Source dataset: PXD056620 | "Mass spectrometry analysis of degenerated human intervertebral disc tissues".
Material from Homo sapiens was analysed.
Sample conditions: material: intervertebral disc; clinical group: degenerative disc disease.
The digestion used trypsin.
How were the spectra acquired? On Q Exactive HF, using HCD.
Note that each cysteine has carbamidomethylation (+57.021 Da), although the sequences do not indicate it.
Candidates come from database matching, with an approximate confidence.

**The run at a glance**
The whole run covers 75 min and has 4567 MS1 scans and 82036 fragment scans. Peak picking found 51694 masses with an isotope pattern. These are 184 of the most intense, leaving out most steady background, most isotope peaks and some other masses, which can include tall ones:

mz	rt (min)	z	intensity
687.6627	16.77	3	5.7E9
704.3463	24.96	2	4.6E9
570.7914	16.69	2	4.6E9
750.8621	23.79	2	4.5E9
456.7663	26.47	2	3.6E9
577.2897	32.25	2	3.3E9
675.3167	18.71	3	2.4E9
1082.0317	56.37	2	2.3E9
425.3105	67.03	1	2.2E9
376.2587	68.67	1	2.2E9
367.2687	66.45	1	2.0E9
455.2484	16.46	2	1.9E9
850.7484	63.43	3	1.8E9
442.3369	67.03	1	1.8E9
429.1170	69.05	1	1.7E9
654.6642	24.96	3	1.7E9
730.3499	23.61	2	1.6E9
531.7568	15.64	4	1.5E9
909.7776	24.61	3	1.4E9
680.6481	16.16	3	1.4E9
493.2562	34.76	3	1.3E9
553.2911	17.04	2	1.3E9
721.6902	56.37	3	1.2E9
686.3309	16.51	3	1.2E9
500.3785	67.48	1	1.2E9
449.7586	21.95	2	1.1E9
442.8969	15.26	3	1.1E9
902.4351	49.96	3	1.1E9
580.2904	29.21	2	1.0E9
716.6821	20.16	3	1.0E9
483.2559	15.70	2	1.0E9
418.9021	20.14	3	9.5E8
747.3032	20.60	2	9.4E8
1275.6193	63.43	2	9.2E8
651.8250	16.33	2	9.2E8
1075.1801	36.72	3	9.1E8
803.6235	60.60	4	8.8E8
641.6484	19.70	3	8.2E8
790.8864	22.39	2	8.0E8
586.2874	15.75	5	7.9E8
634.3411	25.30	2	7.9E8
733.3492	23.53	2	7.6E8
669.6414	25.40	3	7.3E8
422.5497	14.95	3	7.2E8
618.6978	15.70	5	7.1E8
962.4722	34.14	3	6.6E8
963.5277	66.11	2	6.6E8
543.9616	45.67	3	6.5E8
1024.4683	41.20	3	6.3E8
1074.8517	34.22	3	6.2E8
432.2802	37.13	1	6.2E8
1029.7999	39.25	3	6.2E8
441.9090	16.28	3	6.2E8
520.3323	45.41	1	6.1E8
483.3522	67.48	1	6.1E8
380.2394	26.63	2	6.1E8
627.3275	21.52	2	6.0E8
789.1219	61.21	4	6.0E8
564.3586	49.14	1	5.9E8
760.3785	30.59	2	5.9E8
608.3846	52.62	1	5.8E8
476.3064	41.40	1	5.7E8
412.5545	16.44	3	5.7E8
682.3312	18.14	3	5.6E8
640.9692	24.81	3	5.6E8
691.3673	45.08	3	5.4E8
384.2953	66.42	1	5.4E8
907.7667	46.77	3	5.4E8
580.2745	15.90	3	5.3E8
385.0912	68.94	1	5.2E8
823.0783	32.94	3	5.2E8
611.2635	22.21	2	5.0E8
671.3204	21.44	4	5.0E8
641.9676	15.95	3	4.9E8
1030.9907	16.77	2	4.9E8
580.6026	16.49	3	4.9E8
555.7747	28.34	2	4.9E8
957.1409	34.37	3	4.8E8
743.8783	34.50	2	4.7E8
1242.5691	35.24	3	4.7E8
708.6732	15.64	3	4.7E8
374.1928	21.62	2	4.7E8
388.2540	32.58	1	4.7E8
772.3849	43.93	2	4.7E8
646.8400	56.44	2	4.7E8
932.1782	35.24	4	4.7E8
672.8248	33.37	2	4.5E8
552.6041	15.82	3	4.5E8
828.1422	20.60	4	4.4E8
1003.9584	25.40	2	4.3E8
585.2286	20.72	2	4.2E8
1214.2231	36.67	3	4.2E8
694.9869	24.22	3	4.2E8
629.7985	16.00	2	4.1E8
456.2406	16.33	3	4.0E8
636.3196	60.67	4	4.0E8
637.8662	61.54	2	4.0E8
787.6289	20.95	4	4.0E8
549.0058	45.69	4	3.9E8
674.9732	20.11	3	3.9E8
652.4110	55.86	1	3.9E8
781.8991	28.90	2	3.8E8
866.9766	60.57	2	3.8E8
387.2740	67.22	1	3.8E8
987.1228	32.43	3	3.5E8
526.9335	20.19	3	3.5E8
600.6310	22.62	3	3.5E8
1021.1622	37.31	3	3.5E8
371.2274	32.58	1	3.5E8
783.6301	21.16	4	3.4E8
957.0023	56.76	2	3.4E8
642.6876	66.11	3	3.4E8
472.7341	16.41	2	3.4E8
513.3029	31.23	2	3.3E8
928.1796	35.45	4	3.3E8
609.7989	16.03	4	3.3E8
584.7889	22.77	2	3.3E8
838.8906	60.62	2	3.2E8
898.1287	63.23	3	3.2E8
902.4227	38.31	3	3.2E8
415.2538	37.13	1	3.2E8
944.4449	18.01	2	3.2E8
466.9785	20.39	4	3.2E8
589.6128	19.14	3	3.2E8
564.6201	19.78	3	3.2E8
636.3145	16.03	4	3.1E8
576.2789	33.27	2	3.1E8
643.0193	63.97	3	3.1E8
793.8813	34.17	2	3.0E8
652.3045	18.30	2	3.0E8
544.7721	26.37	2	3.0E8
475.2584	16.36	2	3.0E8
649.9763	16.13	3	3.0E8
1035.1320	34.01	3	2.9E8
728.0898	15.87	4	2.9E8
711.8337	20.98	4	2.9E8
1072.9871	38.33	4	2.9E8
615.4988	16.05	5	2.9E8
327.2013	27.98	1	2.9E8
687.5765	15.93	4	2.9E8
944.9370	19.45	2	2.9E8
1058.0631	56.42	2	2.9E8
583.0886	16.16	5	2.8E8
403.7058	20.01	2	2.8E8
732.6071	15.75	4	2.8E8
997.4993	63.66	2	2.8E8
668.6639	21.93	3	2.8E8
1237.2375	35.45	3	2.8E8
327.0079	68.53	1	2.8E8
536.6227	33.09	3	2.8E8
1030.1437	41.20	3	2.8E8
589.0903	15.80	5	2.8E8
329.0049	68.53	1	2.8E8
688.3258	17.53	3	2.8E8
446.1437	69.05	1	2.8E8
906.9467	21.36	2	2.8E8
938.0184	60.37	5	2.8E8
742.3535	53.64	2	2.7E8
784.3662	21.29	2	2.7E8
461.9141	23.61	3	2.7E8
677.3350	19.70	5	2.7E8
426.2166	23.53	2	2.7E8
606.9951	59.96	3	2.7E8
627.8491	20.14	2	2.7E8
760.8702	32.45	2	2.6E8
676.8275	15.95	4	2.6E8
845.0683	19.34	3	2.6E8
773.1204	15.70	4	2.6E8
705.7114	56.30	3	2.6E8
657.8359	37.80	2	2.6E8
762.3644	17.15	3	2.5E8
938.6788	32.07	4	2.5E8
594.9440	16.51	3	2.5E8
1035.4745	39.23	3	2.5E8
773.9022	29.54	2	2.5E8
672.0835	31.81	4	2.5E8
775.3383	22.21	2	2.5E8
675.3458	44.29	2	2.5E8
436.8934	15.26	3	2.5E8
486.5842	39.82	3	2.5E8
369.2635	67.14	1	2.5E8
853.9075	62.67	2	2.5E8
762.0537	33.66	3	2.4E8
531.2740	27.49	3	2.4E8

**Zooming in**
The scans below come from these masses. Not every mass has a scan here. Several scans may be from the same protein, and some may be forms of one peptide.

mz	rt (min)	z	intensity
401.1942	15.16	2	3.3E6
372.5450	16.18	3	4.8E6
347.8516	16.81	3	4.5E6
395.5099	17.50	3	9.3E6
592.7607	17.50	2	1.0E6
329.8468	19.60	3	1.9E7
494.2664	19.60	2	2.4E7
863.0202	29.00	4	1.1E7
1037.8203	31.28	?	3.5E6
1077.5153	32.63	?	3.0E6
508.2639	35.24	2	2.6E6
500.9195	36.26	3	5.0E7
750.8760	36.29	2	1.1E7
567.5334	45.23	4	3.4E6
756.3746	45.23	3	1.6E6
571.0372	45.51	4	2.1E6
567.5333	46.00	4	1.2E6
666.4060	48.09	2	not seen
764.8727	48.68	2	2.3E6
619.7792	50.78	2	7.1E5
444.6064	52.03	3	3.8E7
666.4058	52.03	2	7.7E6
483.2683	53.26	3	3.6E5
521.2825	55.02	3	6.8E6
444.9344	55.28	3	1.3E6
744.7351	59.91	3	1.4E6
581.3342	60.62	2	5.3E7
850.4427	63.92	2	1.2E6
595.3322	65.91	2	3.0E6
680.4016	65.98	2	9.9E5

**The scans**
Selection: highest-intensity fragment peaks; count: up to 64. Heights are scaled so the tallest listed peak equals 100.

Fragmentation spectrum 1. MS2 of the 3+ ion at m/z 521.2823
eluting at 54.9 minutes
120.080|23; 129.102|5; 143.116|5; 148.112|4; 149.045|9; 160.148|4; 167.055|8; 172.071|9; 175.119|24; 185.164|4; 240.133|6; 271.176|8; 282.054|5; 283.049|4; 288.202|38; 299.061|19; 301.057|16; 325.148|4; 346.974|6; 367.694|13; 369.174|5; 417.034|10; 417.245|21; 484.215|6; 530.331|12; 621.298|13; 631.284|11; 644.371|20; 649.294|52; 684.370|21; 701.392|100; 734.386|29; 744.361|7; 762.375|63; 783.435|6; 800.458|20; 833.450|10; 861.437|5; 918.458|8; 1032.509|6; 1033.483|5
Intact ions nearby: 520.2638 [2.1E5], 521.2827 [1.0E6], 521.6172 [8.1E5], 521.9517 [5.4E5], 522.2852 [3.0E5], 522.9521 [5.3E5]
ID: EDRTFLVGNLEIR, high
Protein: Cartilage intermediate layer protein 1 (CILP, O75339)
Fragment annotation: 701.392 = y6; 762.375 = b6; 649.294 = b5; 288.202 = y2; 734.386 = a6; 175.119 = y1; 120.080 = F immonium; 684.370 = y6-NH3; 417.245 = y3; 800.458 = y7; 644.371 = y5; 621.298 = a5; 530.331 = y4; 631.284 = b5-H2O; 833.450 = a7; 172.071 = int GN; 918.458 = b8; 271.176 = y2-NH3; 744.361 = b6-H2O; 783.435 = y7-NH3; 1032.509 = b9; 484.215 = b4-H2O; 861.437 = b7; 325.148 = b5++

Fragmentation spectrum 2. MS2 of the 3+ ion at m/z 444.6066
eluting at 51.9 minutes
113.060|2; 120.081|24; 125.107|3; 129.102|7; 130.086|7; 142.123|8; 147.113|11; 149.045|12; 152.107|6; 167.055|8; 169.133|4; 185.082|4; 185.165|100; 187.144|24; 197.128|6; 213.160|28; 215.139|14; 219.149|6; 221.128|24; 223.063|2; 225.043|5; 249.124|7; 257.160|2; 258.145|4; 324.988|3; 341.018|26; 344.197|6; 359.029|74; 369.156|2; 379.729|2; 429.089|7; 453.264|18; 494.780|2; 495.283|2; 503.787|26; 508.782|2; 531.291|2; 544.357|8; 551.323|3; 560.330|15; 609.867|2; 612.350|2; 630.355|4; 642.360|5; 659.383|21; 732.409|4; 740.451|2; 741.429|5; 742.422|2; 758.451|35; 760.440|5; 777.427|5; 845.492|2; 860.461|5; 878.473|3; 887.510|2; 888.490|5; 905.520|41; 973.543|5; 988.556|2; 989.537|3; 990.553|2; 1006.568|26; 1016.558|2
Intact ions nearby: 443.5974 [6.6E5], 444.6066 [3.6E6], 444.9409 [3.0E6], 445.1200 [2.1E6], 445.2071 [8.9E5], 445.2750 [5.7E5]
ID: LVLTFVDRLQK, high
Protein: Cartilage intermediate layer protein 1 (CILP, O75339)
Fragment annotation: 185.165 = a2; 905.520 = y7; 758.451 = y6; 213.160 = b2; 503.787 = y8++; 1006.568 = y8; 120.081 = F immonium; 221.128 = int TF-CO; 187.144 = int LT-CO; 659.383 = y5; 453.264 = y7++; 560.330 = y9++; 215.139 = int LT; 147.113 = y1; 544.357 = y4; 249.124 = int TF; 129.102 = y1-H2O; 130.086 = y1-NH3; 197.128 = int LT-H2O; 888.490 = y7-NH3; 741.429 = y6-NH3; 642.360 = y5-NH3; 258.145 = y2-NH3; 989.537 = y8-NH3; 551.323 = y9-H2O++; 609.867 = y10++; 257.160 = y2-H2O; 887.510 = y7-H2O; 379.729 = y6++; 988.556 = y8-H2O; 495.283 = y8-H2O++ iso1; 494.780 = y8-H2O++

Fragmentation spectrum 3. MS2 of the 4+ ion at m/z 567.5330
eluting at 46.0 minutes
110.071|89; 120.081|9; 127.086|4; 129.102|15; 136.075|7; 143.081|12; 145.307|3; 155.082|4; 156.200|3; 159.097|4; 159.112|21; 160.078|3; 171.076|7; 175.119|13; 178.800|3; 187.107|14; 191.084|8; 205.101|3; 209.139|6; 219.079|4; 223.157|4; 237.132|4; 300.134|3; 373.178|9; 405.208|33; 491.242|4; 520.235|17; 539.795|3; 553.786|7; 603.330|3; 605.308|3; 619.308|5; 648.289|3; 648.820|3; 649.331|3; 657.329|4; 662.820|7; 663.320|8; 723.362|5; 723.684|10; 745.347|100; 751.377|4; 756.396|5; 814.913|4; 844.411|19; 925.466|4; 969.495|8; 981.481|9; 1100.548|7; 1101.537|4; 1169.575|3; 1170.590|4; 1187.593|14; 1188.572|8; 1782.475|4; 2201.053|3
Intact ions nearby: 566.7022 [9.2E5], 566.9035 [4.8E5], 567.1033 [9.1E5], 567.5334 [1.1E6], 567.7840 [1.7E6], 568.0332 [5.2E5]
ID: VSMTGYKGTFTLHVPQDTER, high
Protein: Cartilage intermediate layer protein 1 (CILP, O75339)
Fragment annotation: 745.347 = y6; 110.071 = H immonium; 405.208 = y3; 159.112 = a2; 844.411 = y7; 520.235 = y4; 187.107 = b2; 175.119 = y1; 120.081 = F immonium; 373.178 = y6++; 981.481 = y8; 191.084 = int SM-CO; 663.320 = y11-NH3++; 136.075 = Y immonium; 723.362 = y19+++; 219.079 = int SM; 814.913 = y14++; 491.242 = y8++; 648.289 = y5; 300.134 = b3-H2O

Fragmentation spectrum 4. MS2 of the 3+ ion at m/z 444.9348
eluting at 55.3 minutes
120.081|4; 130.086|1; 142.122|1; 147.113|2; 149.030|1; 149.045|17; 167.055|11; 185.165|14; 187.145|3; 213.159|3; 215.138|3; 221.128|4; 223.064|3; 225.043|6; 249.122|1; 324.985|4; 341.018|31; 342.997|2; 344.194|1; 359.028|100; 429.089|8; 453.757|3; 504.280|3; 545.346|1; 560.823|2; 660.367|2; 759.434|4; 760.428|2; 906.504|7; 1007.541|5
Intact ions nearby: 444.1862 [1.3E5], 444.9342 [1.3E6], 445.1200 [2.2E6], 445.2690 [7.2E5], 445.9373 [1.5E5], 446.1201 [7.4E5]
Relative to scan 2, the neutral mass is about 0.98 Da heavier. Shared peaks include scan 2's b2 and y1. Moved by the same mass, divided by the ion's charge: scan 2's y4 to 545.346, y5 to 660.367, y6 to 759.434, y7 to 906.504, y7++ to 453.757.
ID: LVLTFVDRLQ(deam)K, fairly high
Protein: Cartilage intermediate layer protein 1 (CILP, O75339)
Fragment annotation: 185.165 = a2; 906.504 = y7; 1007.541 = y8; 759.434 = y6; 120.081 = F immonium; 504.280 = y8++; 453.757 = y7++; 213.159 = b2; 660.367 = y5; 560.823 = y9++; 147.113 = y1; 130.086 = y1-NH3; 545.346 = y4

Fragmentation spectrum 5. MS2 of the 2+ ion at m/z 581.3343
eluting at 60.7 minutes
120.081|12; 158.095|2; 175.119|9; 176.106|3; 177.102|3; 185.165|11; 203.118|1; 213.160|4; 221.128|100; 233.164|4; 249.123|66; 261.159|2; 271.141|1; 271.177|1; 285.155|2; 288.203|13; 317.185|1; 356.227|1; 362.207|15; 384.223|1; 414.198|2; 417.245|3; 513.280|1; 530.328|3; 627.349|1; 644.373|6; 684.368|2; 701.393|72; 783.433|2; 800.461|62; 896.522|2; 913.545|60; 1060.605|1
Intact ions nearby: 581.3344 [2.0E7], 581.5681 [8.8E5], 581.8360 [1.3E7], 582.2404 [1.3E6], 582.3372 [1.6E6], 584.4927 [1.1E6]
Relative to scan 1, this peptide measures about 400.17 Da lighter. Shared peaks include that scan's y1, y2, y3, y4, y5, y6 and y7. Shifted by that mass: scan 1's b5 to 249.123 (b2 here), b6 to 362.207 (b3 here).
ID: TFLVGNLEIR, high
Protein: Cartilage intermediate layer protein 1 (CILP, O75339)
Fragment annotation: 221.128 = a2; 701.393 = y6; 249.123 = b2; 800.461 = y7; 913.545 = y8; 362.207 = b3; 288.203 = y2; 120.081 = F immonium; 185.165 = int LV-CO; 175.119 = y1; 644.373 = y5; 213.160 = int LV; 233.164 = int FL-CO; 530.328 = y4; 417.245 = y3; 261.159 = int FL; 414.198 = int GNLE; 684.368 = y6-NH3; 783.433 = y7-NH3; 896.522 = y8-NH3; 158.095 = y1-NH3; 285.155 = int GNL; 627.349 = y5-NH3; 271.177 = y2-NH3; 271.141 = int VGN; 1060.605 = y9; 384.223 = int LVGN

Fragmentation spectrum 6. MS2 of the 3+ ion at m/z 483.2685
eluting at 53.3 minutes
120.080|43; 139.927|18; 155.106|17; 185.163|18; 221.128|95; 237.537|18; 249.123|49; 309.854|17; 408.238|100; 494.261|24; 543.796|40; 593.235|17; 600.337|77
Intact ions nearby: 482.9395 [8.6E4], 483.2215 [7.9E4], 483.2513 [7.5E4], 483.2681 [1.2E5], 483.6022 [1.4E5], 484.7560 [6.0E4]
ID: TFLVGN(deam)LEIRER, fairly high
Protein: Cartilage intermediate layer protein 1 (CILP, O75339)
Fragment annotation: 408.238 = y6++; 221.128 = a2; 600.337 = y10++; 249.123 = b2; 120.080 = F immonium; 543.796 = y9++; 494.261 = y8++

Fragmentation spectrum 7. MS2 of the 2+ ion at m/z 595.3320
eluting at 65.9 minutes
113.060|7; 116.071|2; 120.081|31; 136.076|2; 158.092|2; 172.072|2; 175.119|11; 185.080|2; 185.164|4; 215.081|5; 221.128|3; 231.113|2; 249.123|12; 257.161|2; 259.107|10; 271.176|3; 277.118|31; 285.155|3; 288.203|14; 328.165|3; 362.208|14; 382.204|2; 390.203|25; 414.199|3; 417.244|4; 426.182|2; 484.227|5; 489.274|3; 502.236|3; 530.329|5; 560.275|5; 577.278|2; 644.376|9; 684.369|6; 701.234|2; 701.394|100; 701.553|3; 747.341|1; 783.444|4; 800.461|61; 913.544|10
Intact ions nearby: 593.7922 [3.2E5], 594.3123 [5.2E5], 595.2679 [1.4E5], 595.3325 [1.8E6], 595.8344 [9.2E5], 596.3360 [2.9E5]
Against scan 5, the neutral mass is about 28.00 Da heavier. Recurring here: scan 5's y1, y2, y3, y4, y5, y6, y7 and y8. Moved by the same mass: that scan's b2 to 277.118, b3 to 390.203.
ID: (fo)-TFLVGNLEIR, fairly high
Protein: Cartilage intermediate layer protein 1 (CILP, O75339)
Fragment annotation: 701.394 = y6; 800.461 = y7; 277.118 = b2; 120.081 = F immonium; 390.203 = b3; 288.203 = y2; 362.208 = a3; 249.123 = a2; 175.119 = y1; 259.107 = b2-H2O; 913.544 = y8; 644.376 = y5; 684.369 = y6-NH3; 530.329 = y4; 417.244 = y3; 414.199 = int GNLE; 271.176 = y2-NH3; 489.274 = b4; 285.155 = int GNL; 158.092 = y1-NH3; 172.072 = int GN

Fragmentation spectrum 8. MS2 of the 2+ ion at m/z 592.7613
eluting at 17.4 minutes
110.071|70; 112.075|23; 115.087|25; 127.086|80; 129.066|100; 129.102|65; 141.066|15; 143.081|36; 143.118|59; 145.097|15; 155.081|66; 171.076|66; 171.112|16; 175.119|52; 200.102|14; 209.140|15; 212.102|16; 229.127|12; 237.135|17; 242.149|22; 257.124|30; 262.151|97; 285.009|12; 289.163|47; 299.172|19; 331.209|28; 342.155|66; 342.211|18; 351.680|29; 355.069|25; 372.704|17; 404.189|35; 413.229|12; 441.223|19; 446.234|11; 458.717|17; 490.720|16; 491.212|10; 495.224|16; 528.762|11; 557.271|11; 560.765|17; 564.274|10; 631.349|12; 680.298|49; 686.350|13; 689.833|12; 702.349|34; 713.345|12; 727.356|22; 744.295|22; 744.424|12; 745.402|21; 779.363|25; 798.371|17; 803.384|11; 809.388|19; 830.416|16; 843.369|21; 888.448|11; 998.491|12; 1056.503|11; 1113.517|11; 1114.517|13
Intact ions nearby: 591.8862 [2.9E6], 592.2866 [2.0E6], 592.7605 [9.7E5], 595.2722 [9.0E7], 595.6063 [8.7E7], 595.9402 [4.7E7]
ID: FGHVYM(ox)GN(deam)SR, high
Protein: Cartilage intermediate layer protein 1 (CILP, O75339)
Fragment annotation: 262.151 = y2; 110.071 = H immonium; 342.155 = b3; 175.119 = y1; 680.298 = y6-CH4SO; 779.363 = y7-CH4SO; 744.295 = y6; 843.369 = y7; 441.223 = b4; 560.765 = p-CH4SO++; 458.717 = y8-CH4SO++; 490.720 = y8++; 413.229 = a4

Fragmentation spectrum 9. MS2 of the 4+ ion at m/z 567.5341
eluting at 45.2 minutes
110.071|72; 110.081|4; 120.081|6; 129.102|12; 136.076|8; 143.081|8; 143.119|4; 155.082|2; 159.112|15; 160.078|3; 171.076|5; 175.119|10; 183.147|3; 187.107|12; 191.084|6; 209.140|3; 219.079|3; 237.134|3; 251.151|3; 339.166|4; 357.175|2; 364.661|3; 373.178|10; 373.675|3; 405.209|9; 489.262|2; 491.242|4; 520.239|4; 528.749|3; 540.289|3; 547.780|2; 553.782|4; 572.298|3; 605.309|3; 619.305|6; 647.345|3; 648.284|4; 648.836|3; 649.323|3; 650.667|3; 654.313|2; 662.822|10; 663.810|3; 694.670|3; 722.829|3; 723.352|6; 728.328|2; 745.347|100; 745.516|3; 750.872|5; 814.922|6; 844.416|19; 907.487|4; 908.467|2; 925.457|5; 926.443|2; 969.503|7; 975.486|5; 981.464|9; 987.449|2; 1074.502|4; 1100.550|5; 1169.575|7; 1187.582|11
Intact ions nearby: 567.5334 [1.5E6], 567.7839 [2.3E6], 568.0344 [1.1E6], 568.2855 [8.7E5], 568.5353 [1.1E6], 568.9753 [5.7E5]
Same precursor as scan 3. The peaks in common include that scan's y5, y6, y6++, y7, y8, y8++, y14++ and y19+++.
ID: VSMTGYKGTFTLHVPQDTER, high
Protein: Cartilage intermediate layer protein 1 (CILP, O75339)
Fragment annotation: 745.347 = y6; 110.071 = H immonium; 844.416 = y7; 159.112 = a2; 187.107 = b2; 175.119 = y1; 373.178 = y6++; 405.209 = y3; 981.464 = y8; 136.076 = Y immonium; 120.081 = F immonium; 723.352 = y19+++; 814.922 = y14++; 191.084 = int SM-CO; 975.486 = y17++; 925.457 = b9; 750.872 = y13++; 520.239 = y4; 648.284 = y5; 491.242 = y8++; 650.667 = y17+++; 219.079 = int SM; 209.140 = int HV-CO; 237.134 = int HV; 364.661 = y6-NH3++; 251.151 = int LH; 728.328 = y6-NH3; 547.780 = y9++

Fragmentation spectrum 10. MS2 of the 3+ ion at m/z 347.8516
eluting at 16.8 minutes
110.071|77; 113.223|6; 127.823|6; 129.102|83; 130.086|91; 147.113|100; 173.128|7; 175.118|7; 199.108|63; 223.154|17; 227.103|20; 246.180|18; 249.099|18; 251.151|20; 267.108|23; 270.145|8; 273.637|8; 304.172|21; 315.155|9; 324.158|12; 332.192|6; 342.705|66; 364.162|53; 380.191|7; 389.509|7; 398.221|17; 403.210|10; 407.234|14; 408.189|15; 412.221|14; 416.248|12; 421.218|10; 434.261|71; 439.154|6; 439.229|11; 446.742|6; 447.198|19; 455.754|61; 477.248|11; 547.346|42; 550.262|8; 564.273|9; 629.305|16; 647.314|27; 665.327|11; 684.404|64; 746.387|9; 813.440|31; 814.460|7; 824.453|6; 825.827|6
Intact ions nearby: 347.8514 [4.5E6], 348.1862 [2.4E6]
ID: MPEHISTVK, high
Protein: Cartilage intermediate layer protein 1 (CILP, O75339)
Fragment annotation: 147.113 = y1; 130.086 = y1-NH3; 129.102 = y1-H2O; 110.071 = H immonium; 434.261 = y4; 342.705 = y6++; 684.404 = y6; 199.108 = int PE-CO; 455.754 = y8++; 364.162 = int PEH; 547.346 = y5; 813.440 = y7; 267.108 = int EH; 304.172 = y8+++; 251.151 = int HI; 227.103 = int PE; 249.099 = int EH-H2O; 246.180 = y2; 223.154 = int HI-CO; 398.221 = y7-H2O++; 416.248 = y4-H2O; 665.327 = int PEHIST; 477.248 = int PEHI; 439.229 = int HIST; 380.191 = int EHI

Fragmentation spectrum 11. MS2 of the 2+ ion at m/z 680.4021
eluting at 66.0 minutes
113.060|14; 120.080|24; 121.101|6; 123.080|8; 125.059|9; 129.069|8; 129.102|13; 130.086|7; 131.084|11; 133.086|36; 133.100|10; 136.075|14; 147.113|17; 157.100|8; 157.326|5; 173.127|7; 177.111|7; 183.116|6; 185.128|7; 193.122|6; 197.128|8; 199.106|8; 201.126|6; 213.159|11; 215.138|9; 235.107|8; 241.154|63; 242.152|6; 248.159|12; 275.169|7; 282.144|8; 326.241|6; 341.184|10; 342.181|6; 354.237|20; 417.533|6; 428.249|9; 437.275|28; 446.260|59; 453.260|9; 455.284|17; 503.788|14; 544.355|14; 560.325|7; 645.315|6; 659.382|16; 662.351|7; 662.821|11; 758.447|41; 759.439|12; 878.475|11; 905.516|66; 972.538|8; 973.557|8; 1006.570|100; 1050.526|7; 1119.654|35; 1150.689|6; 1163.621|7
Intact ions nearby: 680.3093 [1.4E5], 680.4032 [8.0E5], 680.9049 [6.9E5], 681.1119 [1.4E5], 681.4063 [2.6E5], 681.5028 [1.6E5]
Compared with scan 2, the neutral mass is about 27.99 Da heavier. Recurring here: scan 2's y4, y5, y6, y7, y7++, y8, y8++ and y9++. Moved by the same mass: that scan's b2 to 241.154.
ID: (fo)-LVLTFVDRLQK, fairly high
Protein: Cartilage intermediate layer protein 1 (CILP, O75339)
Fragment annotation: 1006.570 = y8; 905.516 = y7; 241.154 = b2; 758.447 = y6; 1119.654 = y9; 437.275 = b4-H2O; 120.080 = F immonium; 354.237 = b3; 455.284 = b4; 147.113 = y1; 659.382 = y5; 503.788 = y8++; 544.355 = y4; 129.102 = y1-H2O; 213.159 = a2; 215.138 = int LT; 453.260 = y7++; 972.538 = b8; 197.128 = int LT-H2O; 275.169 = y2; 130.086 = y1-NH3; 560.325 = y9++; 326.241 = a3

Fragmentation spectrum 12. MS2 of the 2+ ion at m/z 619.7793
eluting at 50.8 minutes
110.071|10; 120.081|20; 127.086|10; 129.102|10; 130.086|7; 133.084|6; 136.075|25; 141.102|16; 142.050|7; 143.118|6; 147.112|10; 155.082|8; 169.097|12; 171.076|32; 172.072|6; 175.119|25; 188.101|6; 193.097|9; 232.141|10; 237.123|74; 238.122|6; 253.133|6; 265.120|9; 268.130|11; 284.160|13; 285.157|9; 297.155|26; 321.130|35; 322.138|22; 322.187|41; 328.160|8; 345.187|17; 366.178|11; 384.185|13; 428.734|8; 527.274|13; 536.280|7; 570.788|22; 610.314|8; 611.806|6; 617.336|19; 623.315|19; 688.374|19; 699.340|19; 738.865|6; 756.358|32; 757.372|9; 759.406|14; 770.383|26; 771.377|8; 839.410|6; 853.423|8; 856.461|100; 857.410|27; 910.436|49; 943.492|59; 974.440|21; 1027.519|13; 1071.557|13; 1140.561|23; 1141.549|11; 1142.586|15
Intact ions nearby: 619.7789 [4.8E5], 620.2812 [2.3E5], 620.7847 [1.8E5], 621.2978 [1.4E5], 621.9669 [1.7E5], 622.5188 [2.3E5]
ID: TYGM(ox)FSVDFR, high
Protein: Cartilage intermediate layer protein 1 (CILP, O75339)
Fragment annotation: 237.123 = a2; 910.436 = y8-CH4SO; 322.187 = y2; 770.383 = y6; 175.119 = y1; 136.075 = Y immonium; 322.138 = b3; 974.440 = y8; 120.081 = F immonium; 623.315 = y5; 265.120 = b2; 853.423 = y7-CH4SO; 536.280 = y4

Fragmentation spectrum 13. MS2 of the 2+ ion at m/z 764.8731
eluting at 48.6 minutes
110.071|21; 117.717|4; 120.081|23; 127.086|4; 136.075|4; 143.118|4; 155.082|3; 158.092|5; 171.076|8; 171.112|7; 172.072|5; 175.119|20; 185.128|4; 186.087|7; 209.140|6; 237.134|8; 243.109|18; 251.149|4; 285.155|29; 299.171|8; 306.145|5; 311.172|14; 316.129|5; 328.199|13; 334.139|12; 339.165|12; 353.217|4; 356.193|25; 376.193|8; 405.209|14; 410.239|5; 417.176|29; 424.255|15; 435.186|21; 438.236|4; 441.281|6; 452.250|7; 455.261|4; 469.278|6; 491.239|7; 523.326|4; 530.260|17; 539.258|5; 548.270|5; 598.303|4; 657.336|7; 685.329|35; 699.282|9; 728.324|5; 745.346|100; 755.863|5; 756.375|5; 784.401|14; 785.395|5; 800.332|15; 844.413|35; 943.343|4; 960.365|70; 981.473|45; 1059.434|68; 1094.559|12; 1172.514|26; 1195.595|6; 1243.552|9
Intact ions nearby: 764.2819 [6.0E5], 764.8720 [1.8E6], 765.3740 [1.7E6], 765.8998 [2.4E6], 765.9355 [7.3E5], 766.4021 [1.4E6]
Against scan 3, the neutral mass is about 738.37 Da lighter. Shared peaks include that scan's y1, y3, y6, y7, y8 and y8++.
ID: (fo)-GTFTLHVPQDTER, fairly high
Protein: Cartilage intermediate layer protein 1 (CILP, O75339)
Fragment annotation: 745.346 = y6; 981.473 = y8; 685.329 = b6; 844.413 = y7; 417.176 = b4-H2O; 120.081 = F immonium; 110.071 = H immonium; 435.186 = b4; 175.119 = y1; 530.260 = b5-H2O; 784.401 = b7; 405.209 = y3; 334.139 = b3; 1094.559 = y9; 237.134 = int HV; 491.239 = y8++; 657.336 = a6; 209.140 = int HV-CO; 1195.595 = y10; 158.092 = y1-NH3; 728.324 = y6-NH3; 306.145 = a3; 755.863 = p-H2O++; 548.270 = b5; 316.129 = b3-H2O; 598.303 = y10++; 251.149 = int LH

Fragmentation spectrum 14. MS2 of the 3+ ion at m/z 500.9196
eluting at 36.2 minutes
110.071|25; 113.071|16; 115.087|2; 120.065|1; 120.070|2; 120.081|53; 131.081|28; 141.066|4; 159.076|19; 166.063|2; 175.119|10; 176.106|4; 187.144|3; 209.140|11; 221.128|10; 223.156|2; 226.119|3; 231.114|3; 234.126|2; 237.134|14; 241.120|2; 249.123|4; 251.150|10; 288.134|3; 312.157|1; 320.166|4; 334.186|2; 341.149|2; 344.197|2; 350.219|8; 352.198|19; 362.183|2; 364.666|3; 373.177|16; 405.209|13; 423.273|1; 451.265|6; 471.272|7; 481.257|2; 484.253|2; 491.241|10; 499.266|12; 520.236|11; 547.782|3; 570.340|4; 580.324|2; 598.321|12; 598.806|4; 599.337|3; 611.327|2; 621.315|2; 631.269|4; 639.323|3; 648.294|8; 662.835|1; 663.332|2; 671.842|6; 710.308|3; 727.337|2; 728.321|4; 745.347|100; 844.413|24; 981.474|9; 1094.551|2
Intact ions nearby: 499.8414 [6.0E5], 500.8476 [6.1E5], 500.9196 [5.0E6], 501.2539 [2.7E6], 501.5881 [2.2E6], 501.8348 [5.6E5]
Against scan 13, this peptide measures about 27.99 Da lighter. Recurring here: scan 13's y1, y3, y6, y7, y8, y8++ and y9.
ID: GTFTLHVPQDTER, high
Protein: Cartilage intermediate layer protein 1 (CILP, O75339)
Fragment annotation: 745.347 = y6; 120.081 = F immonium; 131.081 = a2; 110.071 = H immonium; 844.413 = y7; 159.076 = b2; 352.198 = int TLH; 373.177 = y6++; 237.134 = int HV; 405.209 = y3; 499.266 = int FTLH; 520.236 = y4; 209.140 = int HV-CO; 251.150 = int LH; 491.241 = y8++; 175.119 = y1; 221.128 = int TF-CO; 981.474 = y8; 648.294 = y5; 350.219 = int LHV; 451.265 = int TLHV; 671.842 = y11++; 631.269 = y5-NH3; 249.123 = int TF; 728.321 = y6-NH3; 141.066 = b2-H2O; 320.166 = b6-H2O++; 288.134 = b3-H2O; 547.782 = y9++; 226.119 = int PQ; 231.114 = int TF-H2O; 364.666 = y6-NH3++; 639.323 = b6-H2O; 334.186 = int HVP; 223.156 = int LH-CO; 1094.551 = y9; 727.337 = y6-H2O; 663.332 = y11-NH3++; 662.835 = y11-H2O++

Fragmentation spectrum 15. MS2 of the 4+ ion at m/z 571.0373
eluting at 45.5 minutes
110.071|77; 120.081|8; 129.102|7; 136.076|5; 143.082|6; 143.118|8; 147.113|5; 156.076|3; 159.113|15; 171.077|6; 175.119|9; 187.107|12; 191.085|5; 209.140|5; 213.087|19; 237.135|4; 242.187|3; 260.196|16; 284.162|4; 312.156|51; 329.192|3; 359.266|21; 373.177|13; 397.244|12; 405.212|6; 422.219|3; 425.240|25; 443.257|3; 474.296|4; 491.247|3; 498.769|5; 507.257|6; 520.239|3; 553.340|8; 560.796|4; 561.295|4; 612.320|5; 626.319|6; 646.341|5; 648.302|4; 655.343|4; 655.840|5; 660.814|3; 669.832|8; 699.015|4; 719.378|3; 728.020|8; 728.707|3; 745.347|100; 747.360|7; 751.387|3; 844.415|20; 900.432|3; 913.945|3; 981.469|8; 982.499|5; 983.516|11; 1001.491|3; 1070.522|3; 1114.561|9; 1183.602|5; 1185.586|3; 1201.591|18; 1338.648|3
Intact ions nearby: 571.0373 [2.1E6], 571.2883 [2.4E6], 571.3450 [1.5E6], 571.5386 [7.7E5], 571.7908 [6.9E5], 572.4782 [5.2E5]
Against scan 9, the neutral mass is about 14.01 Da heavier. Recurring here: that scan's y1, y3, y4, y6, y6++, y7, y8 and y8++. Shifted by that mass, divided by the ion's charge: scan 9's y17++ to 982.499, y17+++ to 655.343, y19+++ to 728.020.
ID: VSMTGYK(me)GTFTLHVPQDTER, medium
Protein: Cartilage intermediate layer protein 1 (CILP, O75339), if the peptide is right
Fragment annotation: 745.347 = y6; 110.071 = H immonium; 844.415 = y7; 159.113 = a2; 373.177 = y6++; 187.107 = b2; 175.119 = y1; 981.469 = y8; 728.020 = y19+++; 120.081 = F immonium; 626.319 = b17+++; 405.212 = y3; 136.076 = Y immonium; 982.499 = y17++; 209.140 = int HV-CO; 655.343 = y17+++; 699.015 = y18+++; 648.302 = y5; 237.135 = int HV; 719.378 = b13++; 491.247 = y8++; 520.239 = y4

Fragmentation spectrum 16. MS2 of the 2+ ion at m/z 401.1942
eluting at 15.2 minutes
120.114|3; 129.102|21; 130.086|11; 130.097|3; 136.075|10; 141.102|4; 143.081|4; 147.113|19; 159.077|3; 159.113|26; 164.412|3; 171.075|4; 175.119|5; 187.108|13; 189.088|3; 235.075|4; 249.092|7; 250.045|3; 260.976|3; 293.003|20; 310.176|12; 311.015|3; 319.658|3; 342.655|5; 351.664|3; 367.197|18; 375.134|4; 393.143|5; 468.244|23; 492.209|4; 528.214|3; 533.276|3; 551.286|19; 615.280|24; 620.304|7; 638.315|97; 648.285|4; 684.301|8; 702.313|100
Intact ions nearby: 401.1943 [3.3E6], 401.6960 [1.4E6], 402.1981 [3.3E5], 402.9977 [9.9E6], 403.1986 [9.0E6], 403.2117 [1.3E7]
ID: VSM(ox)TGYK, high
Protein: Cartilage intermediate layer protein 1 (CILP, O75339)
Fragment annotation: 702.313 = y6; 638.315 = y6-CH4SO; 159.113 = a2; 615.280 = y5; 468.244 = y4; 129.102 = y1-H2O; 147.113 = y1; 367.197 = y3; 187.108 = b2; 310.176 = y2; 130.086 = y1-NH3; 136.075 = Y immonium; 684.301 = y6-H2O; 249.092 = int M(ox)T; 393.143 = int SM(ox)TG; 342.655 = y6-H2O++; 492.209 = b5; 235.075 = int SM(ox); 351.664 = y6++; 319.658 = y6-CH4SO++; 159.077 = int TG

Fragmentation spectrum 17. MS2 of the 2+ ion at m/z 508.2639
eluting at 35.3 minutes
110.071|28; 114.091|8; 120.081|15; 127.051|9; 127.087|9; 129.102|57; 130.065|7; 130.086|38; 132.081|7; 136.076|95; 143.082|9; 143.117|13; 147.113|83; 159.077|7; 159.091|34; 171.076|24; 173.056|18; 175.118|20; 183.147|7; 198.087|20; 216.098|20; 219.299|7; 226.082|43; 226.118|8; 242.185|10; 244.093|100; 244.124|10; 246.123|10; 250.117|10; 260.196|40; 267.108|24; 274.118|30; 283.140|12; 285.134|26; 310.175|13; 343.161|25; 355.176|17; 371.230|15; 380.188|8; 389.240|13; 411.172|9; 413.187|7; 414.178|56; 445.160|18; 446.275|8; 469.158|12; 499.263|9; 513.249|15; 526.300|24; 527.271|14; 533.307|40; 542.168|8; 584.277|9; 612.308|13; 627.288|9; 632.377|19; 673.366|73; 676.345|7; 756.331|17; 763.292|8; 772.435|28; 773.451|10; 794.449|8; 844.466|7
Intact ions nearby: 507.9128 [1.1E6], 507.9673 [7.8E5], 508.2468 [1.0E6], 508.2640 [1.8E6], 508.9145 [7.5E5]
ID: (fo)-GSAVFHEIK, fairly high
Protein: Cartilage intermediate layer protein 1 (CILP, O75339)
Fragment annotation: 244.093 = b3; 147.113 = y1; 673.366 = y5; 129.102 = y1-H2O; 414.178 = int FHE; 226.082 = b3-H2O; 260.196 = y2; 130.086 = y1-NH3; 772.435 = y6; 110.071 = H immonium; 285.134 = int FH; 343.161 = b4; 526.300 = y4; 267.108 = int HE; 216.098 = a3; 173.056 = b2; 756.331 = b7; 120.081 = F immonium; 371.230 = y3-H2O; 513.249 = int VFHE; 389.240 = y3; 242.185 = y2-H2O; 499.263 = p-H2O++; 627.288 = b6; 159.077 = int SA

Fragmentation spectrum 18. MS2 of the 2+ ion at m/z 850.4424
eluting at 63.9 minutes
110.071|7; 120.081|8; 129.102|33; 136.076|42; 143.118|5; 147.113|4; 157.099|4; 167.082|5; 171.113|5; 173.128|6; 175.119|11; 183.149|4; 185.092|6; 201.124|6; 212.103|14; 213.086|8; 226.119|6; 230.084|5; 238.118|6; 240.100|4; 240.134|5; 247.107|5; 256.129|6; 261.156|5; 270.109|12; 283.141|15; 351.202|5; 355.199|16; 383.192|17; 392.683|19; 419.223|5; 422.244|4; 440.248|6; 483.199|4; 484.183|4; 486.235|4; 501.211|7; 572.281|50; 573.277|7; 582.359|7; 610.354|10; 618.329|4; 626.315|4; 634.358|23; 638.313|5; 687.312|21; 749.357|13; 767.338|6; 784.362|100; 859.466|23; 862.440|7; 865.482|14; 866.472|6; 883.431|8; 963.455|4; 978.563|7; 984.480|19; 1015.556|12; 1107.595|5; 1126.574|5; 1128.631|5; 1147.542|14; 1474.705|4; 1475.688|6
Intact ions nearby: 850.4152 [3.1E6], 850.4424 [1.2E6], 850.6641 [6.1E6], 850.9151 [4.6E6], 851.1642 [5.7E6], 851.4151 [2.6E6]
ID: (fo)-FNPNAIGVPQPYLNK, fairly high
Protein: Cartilage intermediate layer protein 1 (CILP, O75339)
Fragment annotation: 136.076 = Y immonium; 129.102 = y1-H2O; 859.466 = y7; 634.358 = y5; 1015.556 = y9; 120.081 = F immonium; 501.211 = b4; 261.156 = y2; 1128.631 = y10; 484.183 = b4-NH3; 483.199 = b4-H2O; 147.113 = y1

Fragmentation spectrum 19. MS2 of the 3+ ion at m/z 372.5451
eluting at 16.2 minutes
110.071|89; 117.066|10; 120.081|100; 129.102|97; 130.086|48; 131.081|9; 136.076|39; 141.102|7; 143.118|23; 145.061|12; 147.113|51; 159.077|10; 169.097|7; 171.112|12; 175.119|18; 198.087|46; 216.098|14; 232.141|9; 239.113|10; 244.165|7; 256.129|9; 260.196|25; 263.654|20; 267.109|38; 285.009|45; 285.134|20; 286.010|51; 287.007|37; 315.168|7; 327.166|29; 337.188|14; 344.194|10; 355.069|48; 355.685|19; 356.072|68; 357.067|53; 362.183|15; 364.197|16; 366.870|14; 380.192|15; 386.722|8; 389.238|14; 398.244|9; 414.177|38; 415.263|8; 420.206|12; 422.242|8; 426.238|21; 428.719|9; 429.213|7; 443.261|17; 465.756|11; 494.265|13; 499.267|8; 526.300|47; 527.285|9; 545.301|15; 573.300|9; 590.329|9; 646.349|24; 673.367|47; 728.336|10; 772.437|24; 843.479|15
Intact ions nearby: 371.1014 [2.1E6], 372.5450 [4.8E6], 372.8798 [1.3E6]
Relative to scan 17, this peptide measures about 100.10 Da heavier. Recurring here: scan 17's y1, y2, y3, y4, y5 and y6. Shifted by that mass: scan 17's b3 to 344.194 (b4 here), b4 to 443.261 (b5 here).
ID: KGSAVFHEIK, high
Protein: Cartilage intermediate layer protein 1 (CILP, O75339)
Fragment annotation: 120.081 = F immonium; 129.102 = y1-H2O; 110.071 = H immonium; 147.113 = y1; 130.086 = y1-NH3; 673.367 = y5; 526.300 = y4; 198.087 = int GSA-H2O; 267.109 = int HE; 414.177 = int FHE; 327.166 = b4-NH3; 260.196 = y2; 772.437 = y6; 143.118 = int AV-CO; 426.238 = b5-NH3; 263.654 = y4++; 285.134 = int FH; 355.685 = b7-NH3++; 443.261 = b5; 364.197 = b7++; 362.183 = int HEI-H2O; 380.192 = int HEI; 843.479 = y7; 216.098 = int GSA; 337.188 = y5++; 366.870 = p-NH3+++; 389.238 = y3; 494.265 = y9++; 420.206 = b8-NH3++; 171.112 = int AV; 145.061 = int GS; 465.756 = y8++; 159.077 = int SA; 239.113 = int HE-CO; 344.194 = b4; 117.066 = int GS-CO; 573.300 = b6-NH3; 590.329 = b6; 428.719 = b8++; 131.081 = int SA-CO; 256.129 = b3-NH3; 386.722 = y6++; 422.242 = y7++; 169.097 = b2-NH3; 315.168 = int GSAV

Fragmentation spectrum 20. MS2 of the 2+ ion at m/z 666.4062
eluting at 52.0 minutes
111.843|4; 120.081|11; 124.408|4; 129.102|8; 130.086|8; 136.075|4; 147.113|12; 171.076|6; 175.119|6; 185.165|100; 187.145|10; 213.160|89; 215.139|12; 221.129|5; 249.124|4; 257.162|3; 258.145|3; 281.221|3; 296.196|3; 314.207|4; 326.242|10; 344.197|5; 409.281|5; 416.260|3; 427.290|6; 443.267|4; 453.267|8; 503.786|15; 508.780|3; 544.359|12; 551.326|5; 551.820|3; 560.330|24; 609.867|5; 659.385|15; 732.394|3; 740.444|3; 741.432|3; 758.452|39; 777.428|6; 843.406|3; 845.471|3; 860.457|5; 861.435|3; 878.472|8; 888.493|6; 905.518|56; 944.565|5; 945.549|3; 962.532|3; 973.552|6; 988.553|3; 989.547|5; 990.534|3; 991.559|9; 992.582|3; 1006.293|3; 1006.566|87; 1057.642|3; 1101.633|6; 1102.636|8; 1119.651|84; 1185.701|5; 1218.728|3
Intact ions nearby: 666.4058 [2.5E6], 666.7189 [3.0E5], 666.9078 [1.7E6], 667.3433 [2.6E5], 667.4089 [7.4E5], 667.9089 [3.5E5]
Same neutral mass as scan 2, at another charge and at about the same time. The peaks in common include that scan's y5, y6, y7, y7++, y8, y8++, y9++ and y10++.
ID: LVLTFVDRLQK, high
Protein: Cartilage intermediate layer protein 1 (CILP, O75339)
Fragment annotation: 185.165 = a2; 213.160 = b2; 1006.566 = y8; 1119.651 = y9; 905.518 = y7; 758.452 = y6; 560.330 = y9++; 659.385 = y5; 503.786 = y8++; 544.359 = y4; 215.139 = int LT; 147.113 = y1; 120.081 = F immonium; 187.145 = int LT-CO; 326.242 = b3; 1102.636 = y9-NH3; 453.267 = y7++; 130.086 = y1-NH3; 129.102 = y1-H2O; 1101.633 = y9-H2O; 888.493 = y7-NH3; 427.290 = b4; 609.867 = y10++; 989.547 = y8-NH3; 1185.701 = b10; 944.565 = b8; 409.281 = b4-H2O; 221.129 = int TF-CO; 551.326 = y9-H2O++; 249.124 = int TF; 314.207 = int VLT; 1218.728 = y10; 257.162 = y2-H2O; 258.145 = y2-NH3; 551.820 = y9-NH3++; 1057.642 = b9; 988.553 = y8-H2O; 741.432 = y6-NH3; 296.196 = int VLT-H2O; 740.444 = y6-H2O

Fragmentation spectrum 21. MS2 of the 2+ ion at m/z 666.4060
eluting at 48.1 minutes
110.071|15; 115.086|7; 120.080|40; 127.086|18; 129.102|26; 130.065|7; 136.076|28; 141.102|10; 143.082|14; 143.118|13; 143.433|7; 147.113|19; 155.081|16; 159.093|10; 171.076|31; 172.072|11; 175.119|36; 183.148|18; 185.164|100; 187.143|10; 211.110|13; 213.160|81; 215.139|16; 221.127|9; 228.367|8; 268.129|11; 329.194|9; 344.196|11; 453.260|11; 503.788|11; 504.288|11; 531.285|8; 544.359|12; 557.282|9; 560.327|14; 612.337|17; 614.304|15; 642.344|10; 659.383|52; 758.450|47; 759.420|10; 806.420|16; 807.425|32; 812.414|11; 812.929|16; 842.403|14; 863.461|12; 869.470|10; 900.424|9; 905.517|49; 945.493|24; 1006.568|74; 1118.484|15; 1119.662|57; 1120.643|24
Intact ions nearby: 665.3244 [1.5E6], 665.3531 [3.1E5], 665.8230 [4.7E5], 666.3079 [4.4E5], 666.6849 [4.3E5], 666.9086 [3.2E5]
The same precursor as scan 20, but 4 min earlier. Recurring here: scan 20's y5, y6, y7, y7++, y8, y8++, y9 and y9++.
ID: LVLTFVDRLQK, high
Protein: Cartilage intermediate layer protein 1 (CILP, O75339)
Fragment annotation: 185.164 = a2; 213.160 = b2; 1006.568 = y8; 1119.662 = y9; 659.383 = y5; 905.517 = y7; 758.450 = y6; 120.080 = F immonium; 129.102 = y1-H2O; 147.113 = y1; 215.139 = int LT; 560.327 = y9++; 544.359 = y4; 453.260 = y7++; 504.288 = y8++ iso1; 503.788 = y8++; 187.143 = int LT-CO

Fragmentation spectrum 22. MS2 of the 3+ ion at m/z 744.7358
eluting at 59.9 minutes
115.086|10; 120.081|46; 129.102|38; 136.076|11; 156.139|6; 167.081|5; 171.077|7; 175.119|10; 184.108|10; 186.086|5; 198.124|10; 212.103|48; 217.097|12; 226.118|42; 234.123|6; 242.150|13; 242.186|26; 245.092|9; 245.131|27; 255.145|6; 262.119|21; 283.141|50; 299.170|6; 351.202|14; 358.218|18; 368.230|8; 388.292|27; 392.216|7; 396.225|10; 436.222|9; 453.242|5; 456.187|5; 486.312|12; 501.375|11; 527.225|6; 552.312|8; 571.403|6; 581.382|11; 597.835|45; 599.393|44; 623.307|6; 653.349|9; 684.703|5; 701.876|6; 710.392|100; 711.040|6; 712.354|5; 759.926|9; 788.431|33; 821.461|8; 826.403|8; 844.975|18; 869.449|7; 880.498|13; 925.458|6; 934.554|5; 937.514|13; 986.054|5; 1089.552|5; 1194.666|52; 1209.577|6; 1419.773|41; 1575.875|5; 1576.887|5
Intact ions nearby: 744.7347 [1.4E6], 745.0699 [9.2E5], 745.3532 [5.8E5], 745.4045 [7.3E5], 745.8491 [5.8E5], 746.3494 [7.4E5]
ID: FNPNAIGVPQPYLNK(me)LNYR, fairly high
Protein: Cartilage intermediate layer protein 1 (CILP, O75339)
Fragment annotation: 710.392 = y11++; 1194.666 = y9; 283.141 = int PNA; 212.103 = int NP; 120.081 = F immonium; 597.835 = y9++; 226.118 = int PQ; 1419.773 = y11; 788.431 = y13++; 262.119 = b2; 844.975 = y14++; 937.514 = y16++; 880.498 = y15++; 242.150 = int AIG; 136.076 = Y immonium; 396.225 = int PNAI; 184.108 = int NP-CO; 198.124 = int PQ-CO; 175.119 = y1; 759.926 = y12++; 653.349 = y10-NH3++; 245.092 = b2-NH3; 821.461 = y6; 552.312 = int PNAIGV; 527.225 = b5-NH3; 234.123 = a2; 701.876 = y11-NH3++; 299.170 = int NAI; 1576.887 = y13 iso1; 986.054 = y17++; 456.187 = b4-NH3; 1575.875 = y13; 934.554 = y7; 186.086 = int NA

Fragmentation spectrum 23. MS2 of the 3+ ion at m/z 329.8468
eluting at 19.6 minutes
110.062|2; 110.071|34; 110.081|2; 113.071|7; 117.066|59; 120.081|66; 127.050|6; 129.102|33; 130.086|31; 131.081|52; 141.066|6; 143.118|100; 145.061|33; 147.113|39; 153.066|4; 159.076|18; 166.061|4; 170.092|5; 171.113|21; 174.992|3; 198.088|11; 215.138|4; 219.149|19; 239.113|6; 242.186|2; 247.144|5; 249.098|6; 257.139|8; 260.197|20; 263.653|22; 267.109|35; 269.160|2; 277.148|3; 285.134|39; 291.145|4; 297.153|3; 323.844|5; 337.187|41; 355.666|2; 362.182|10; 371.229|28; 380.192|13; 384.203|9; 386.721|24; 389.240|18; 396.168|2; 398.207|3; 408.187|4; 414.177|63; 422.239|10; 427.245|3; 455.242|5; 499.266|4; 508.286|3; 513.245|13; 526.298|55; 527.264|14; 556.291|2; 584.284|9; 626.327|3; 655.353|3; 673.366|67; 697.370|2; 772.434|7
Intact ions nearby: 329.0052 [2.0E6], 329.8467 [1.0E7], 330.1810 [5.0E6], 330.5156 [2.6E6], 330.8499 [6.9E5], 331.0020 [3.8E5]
Compared with scan 17, this peptide measures about 27.99 Da lighter. The peaks in common include that scan's y1, y2, y3, y4, y5 and y6. Moved by the same mass: scan 17's b2 to 145.061.
ID: GSAVFHEIK, high
Protein: Cartilage intermediate layer protein 1 (CILP, O75339)
Fragment annotation: 143.118 = int AV-CO; 673.366 = y5; 120.081 = F immonium; 414.177 = int FHE; 117.066 = a2; 526.298 = y4; 131.081 = int SA-CO; 337.187 = y5++; 285.134 = int FH; 147.113 = y1; 267.109 = int HE; 110.071 = H immonium; 145.061 = b2; 129.102 = y1-H2O; 130.086 = y1-NH3; 371.229 = y3-H2O; 386.721 = y6++; 263.653 = y4++; 171.113 = int AV; 260.197 = y2; 219.149 = int VF-CO; 389.240 = y3; 159.076 = int SA; 527.264 = int FHEI; 380.192 = int HEI; 513.245 = int VFHE; 198.088 = b3-H2O; 422.239 = y7++; 362.182 = int HEI-H2O; 384.203 = int VFH; 257.139 = int FH-CO; 772.434 = y6; 127.050 = b2-H2O; 249.098 = int HE-H2O; 141.066 = int SA-H2O; 239.113 = int HE-CO; 247.144 = int VF; 323.844 = p-H2O+++; 455.242 = int AVFH; 291.145 = b6-H2O++; 508.286 = y4-H2O; 297.153 = b4-H2O; 655.353 = y5-H2O; 396.168 = int FHE-H2O; 242.186 = y2-H2O; 355.666 = b7-H2O++

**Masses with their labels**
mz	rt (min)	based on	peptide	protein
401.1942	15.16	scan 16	VSM(ox)TGYK	CILP
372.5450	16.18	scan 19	KGSAVFHEIK	CILP
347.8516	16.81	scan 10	MPEHISTVK	CILP
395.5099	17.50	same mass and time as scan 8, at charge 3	FGHVYM(ox)GN(deam)SR	CILP
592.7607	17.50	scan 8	FGHVYM(ox)GN(deam)SR	CILP
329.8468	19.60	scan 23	GSAVFHEIK	CILP
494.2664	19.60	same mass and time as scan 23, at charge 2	GSAVFHEIK	CILP
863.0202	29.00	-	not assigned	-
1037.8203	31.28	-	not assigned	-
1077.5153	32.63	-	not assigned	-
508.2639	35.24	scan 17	(fo)-GSAVFHEIK	CILP
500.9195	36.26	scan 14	GTFTLHVPQDTER	CILP
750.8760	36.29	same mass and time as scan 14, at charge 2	GTFTLHVPQDTER	CILP
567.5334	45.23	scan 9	VSMTGYKGTFTLHVPQDTER	CILP
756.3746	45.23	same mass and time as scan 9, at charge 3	VSMTGYKGTFTLHVPQDTER	CILP
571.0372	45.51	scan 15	VSMTGYK(me)GTFTLHVPQDTER (uncertain)	CILP, if the peptide is right
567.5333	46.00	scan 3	VSMTGYKGTFTLHVPQDTER	CILP
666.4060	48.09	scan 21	LVLTFVDRLQK	CILP
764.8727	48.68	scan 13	(fo)-GTFTLHVPQDTER	CILP
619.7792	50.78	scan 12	TYGM(ox)FSVDFR	CILP
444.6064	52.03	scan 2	LVLTFVDRLQK	CILP
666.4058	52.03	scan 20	LVLTFVDRLQK	CILP
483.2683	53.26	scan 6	TFLVGN(deam)LEIRER	CILP
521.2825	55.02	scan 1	EDRTFLVGNLEIR	CILP
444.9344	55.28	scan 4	LVLTFVDRLQ(deam)K	CILP
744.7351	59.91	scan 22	FNPNAIGVPQPYLNK(me)LNYR	CILP
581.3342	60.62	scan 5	TFLVGNLEIR	CILP
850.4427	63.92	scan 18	(fo)-FNPNAIGVPQPYLNK	CILP
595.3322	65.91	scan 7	(fo)-TFLVGNLEIR	CILP
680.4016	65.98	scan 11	(fo)-LVLTFVDRLQK	CILP

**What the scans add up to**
- Scans 1, 2, 3, 4, 5, 6, 7, 8, 9, 10, 11, 12, 13, 14, 16, 17, 18, 19, 20, 21, 22 and 23: 14 peptides of Cartilage intermediate layer protein 1 (CILP, O75339). These scans cover residues 507-547, 560-569, 656-665, 689-697, 725-739 and 842-860 of its 1184 residues. Scan 15 may belong here too.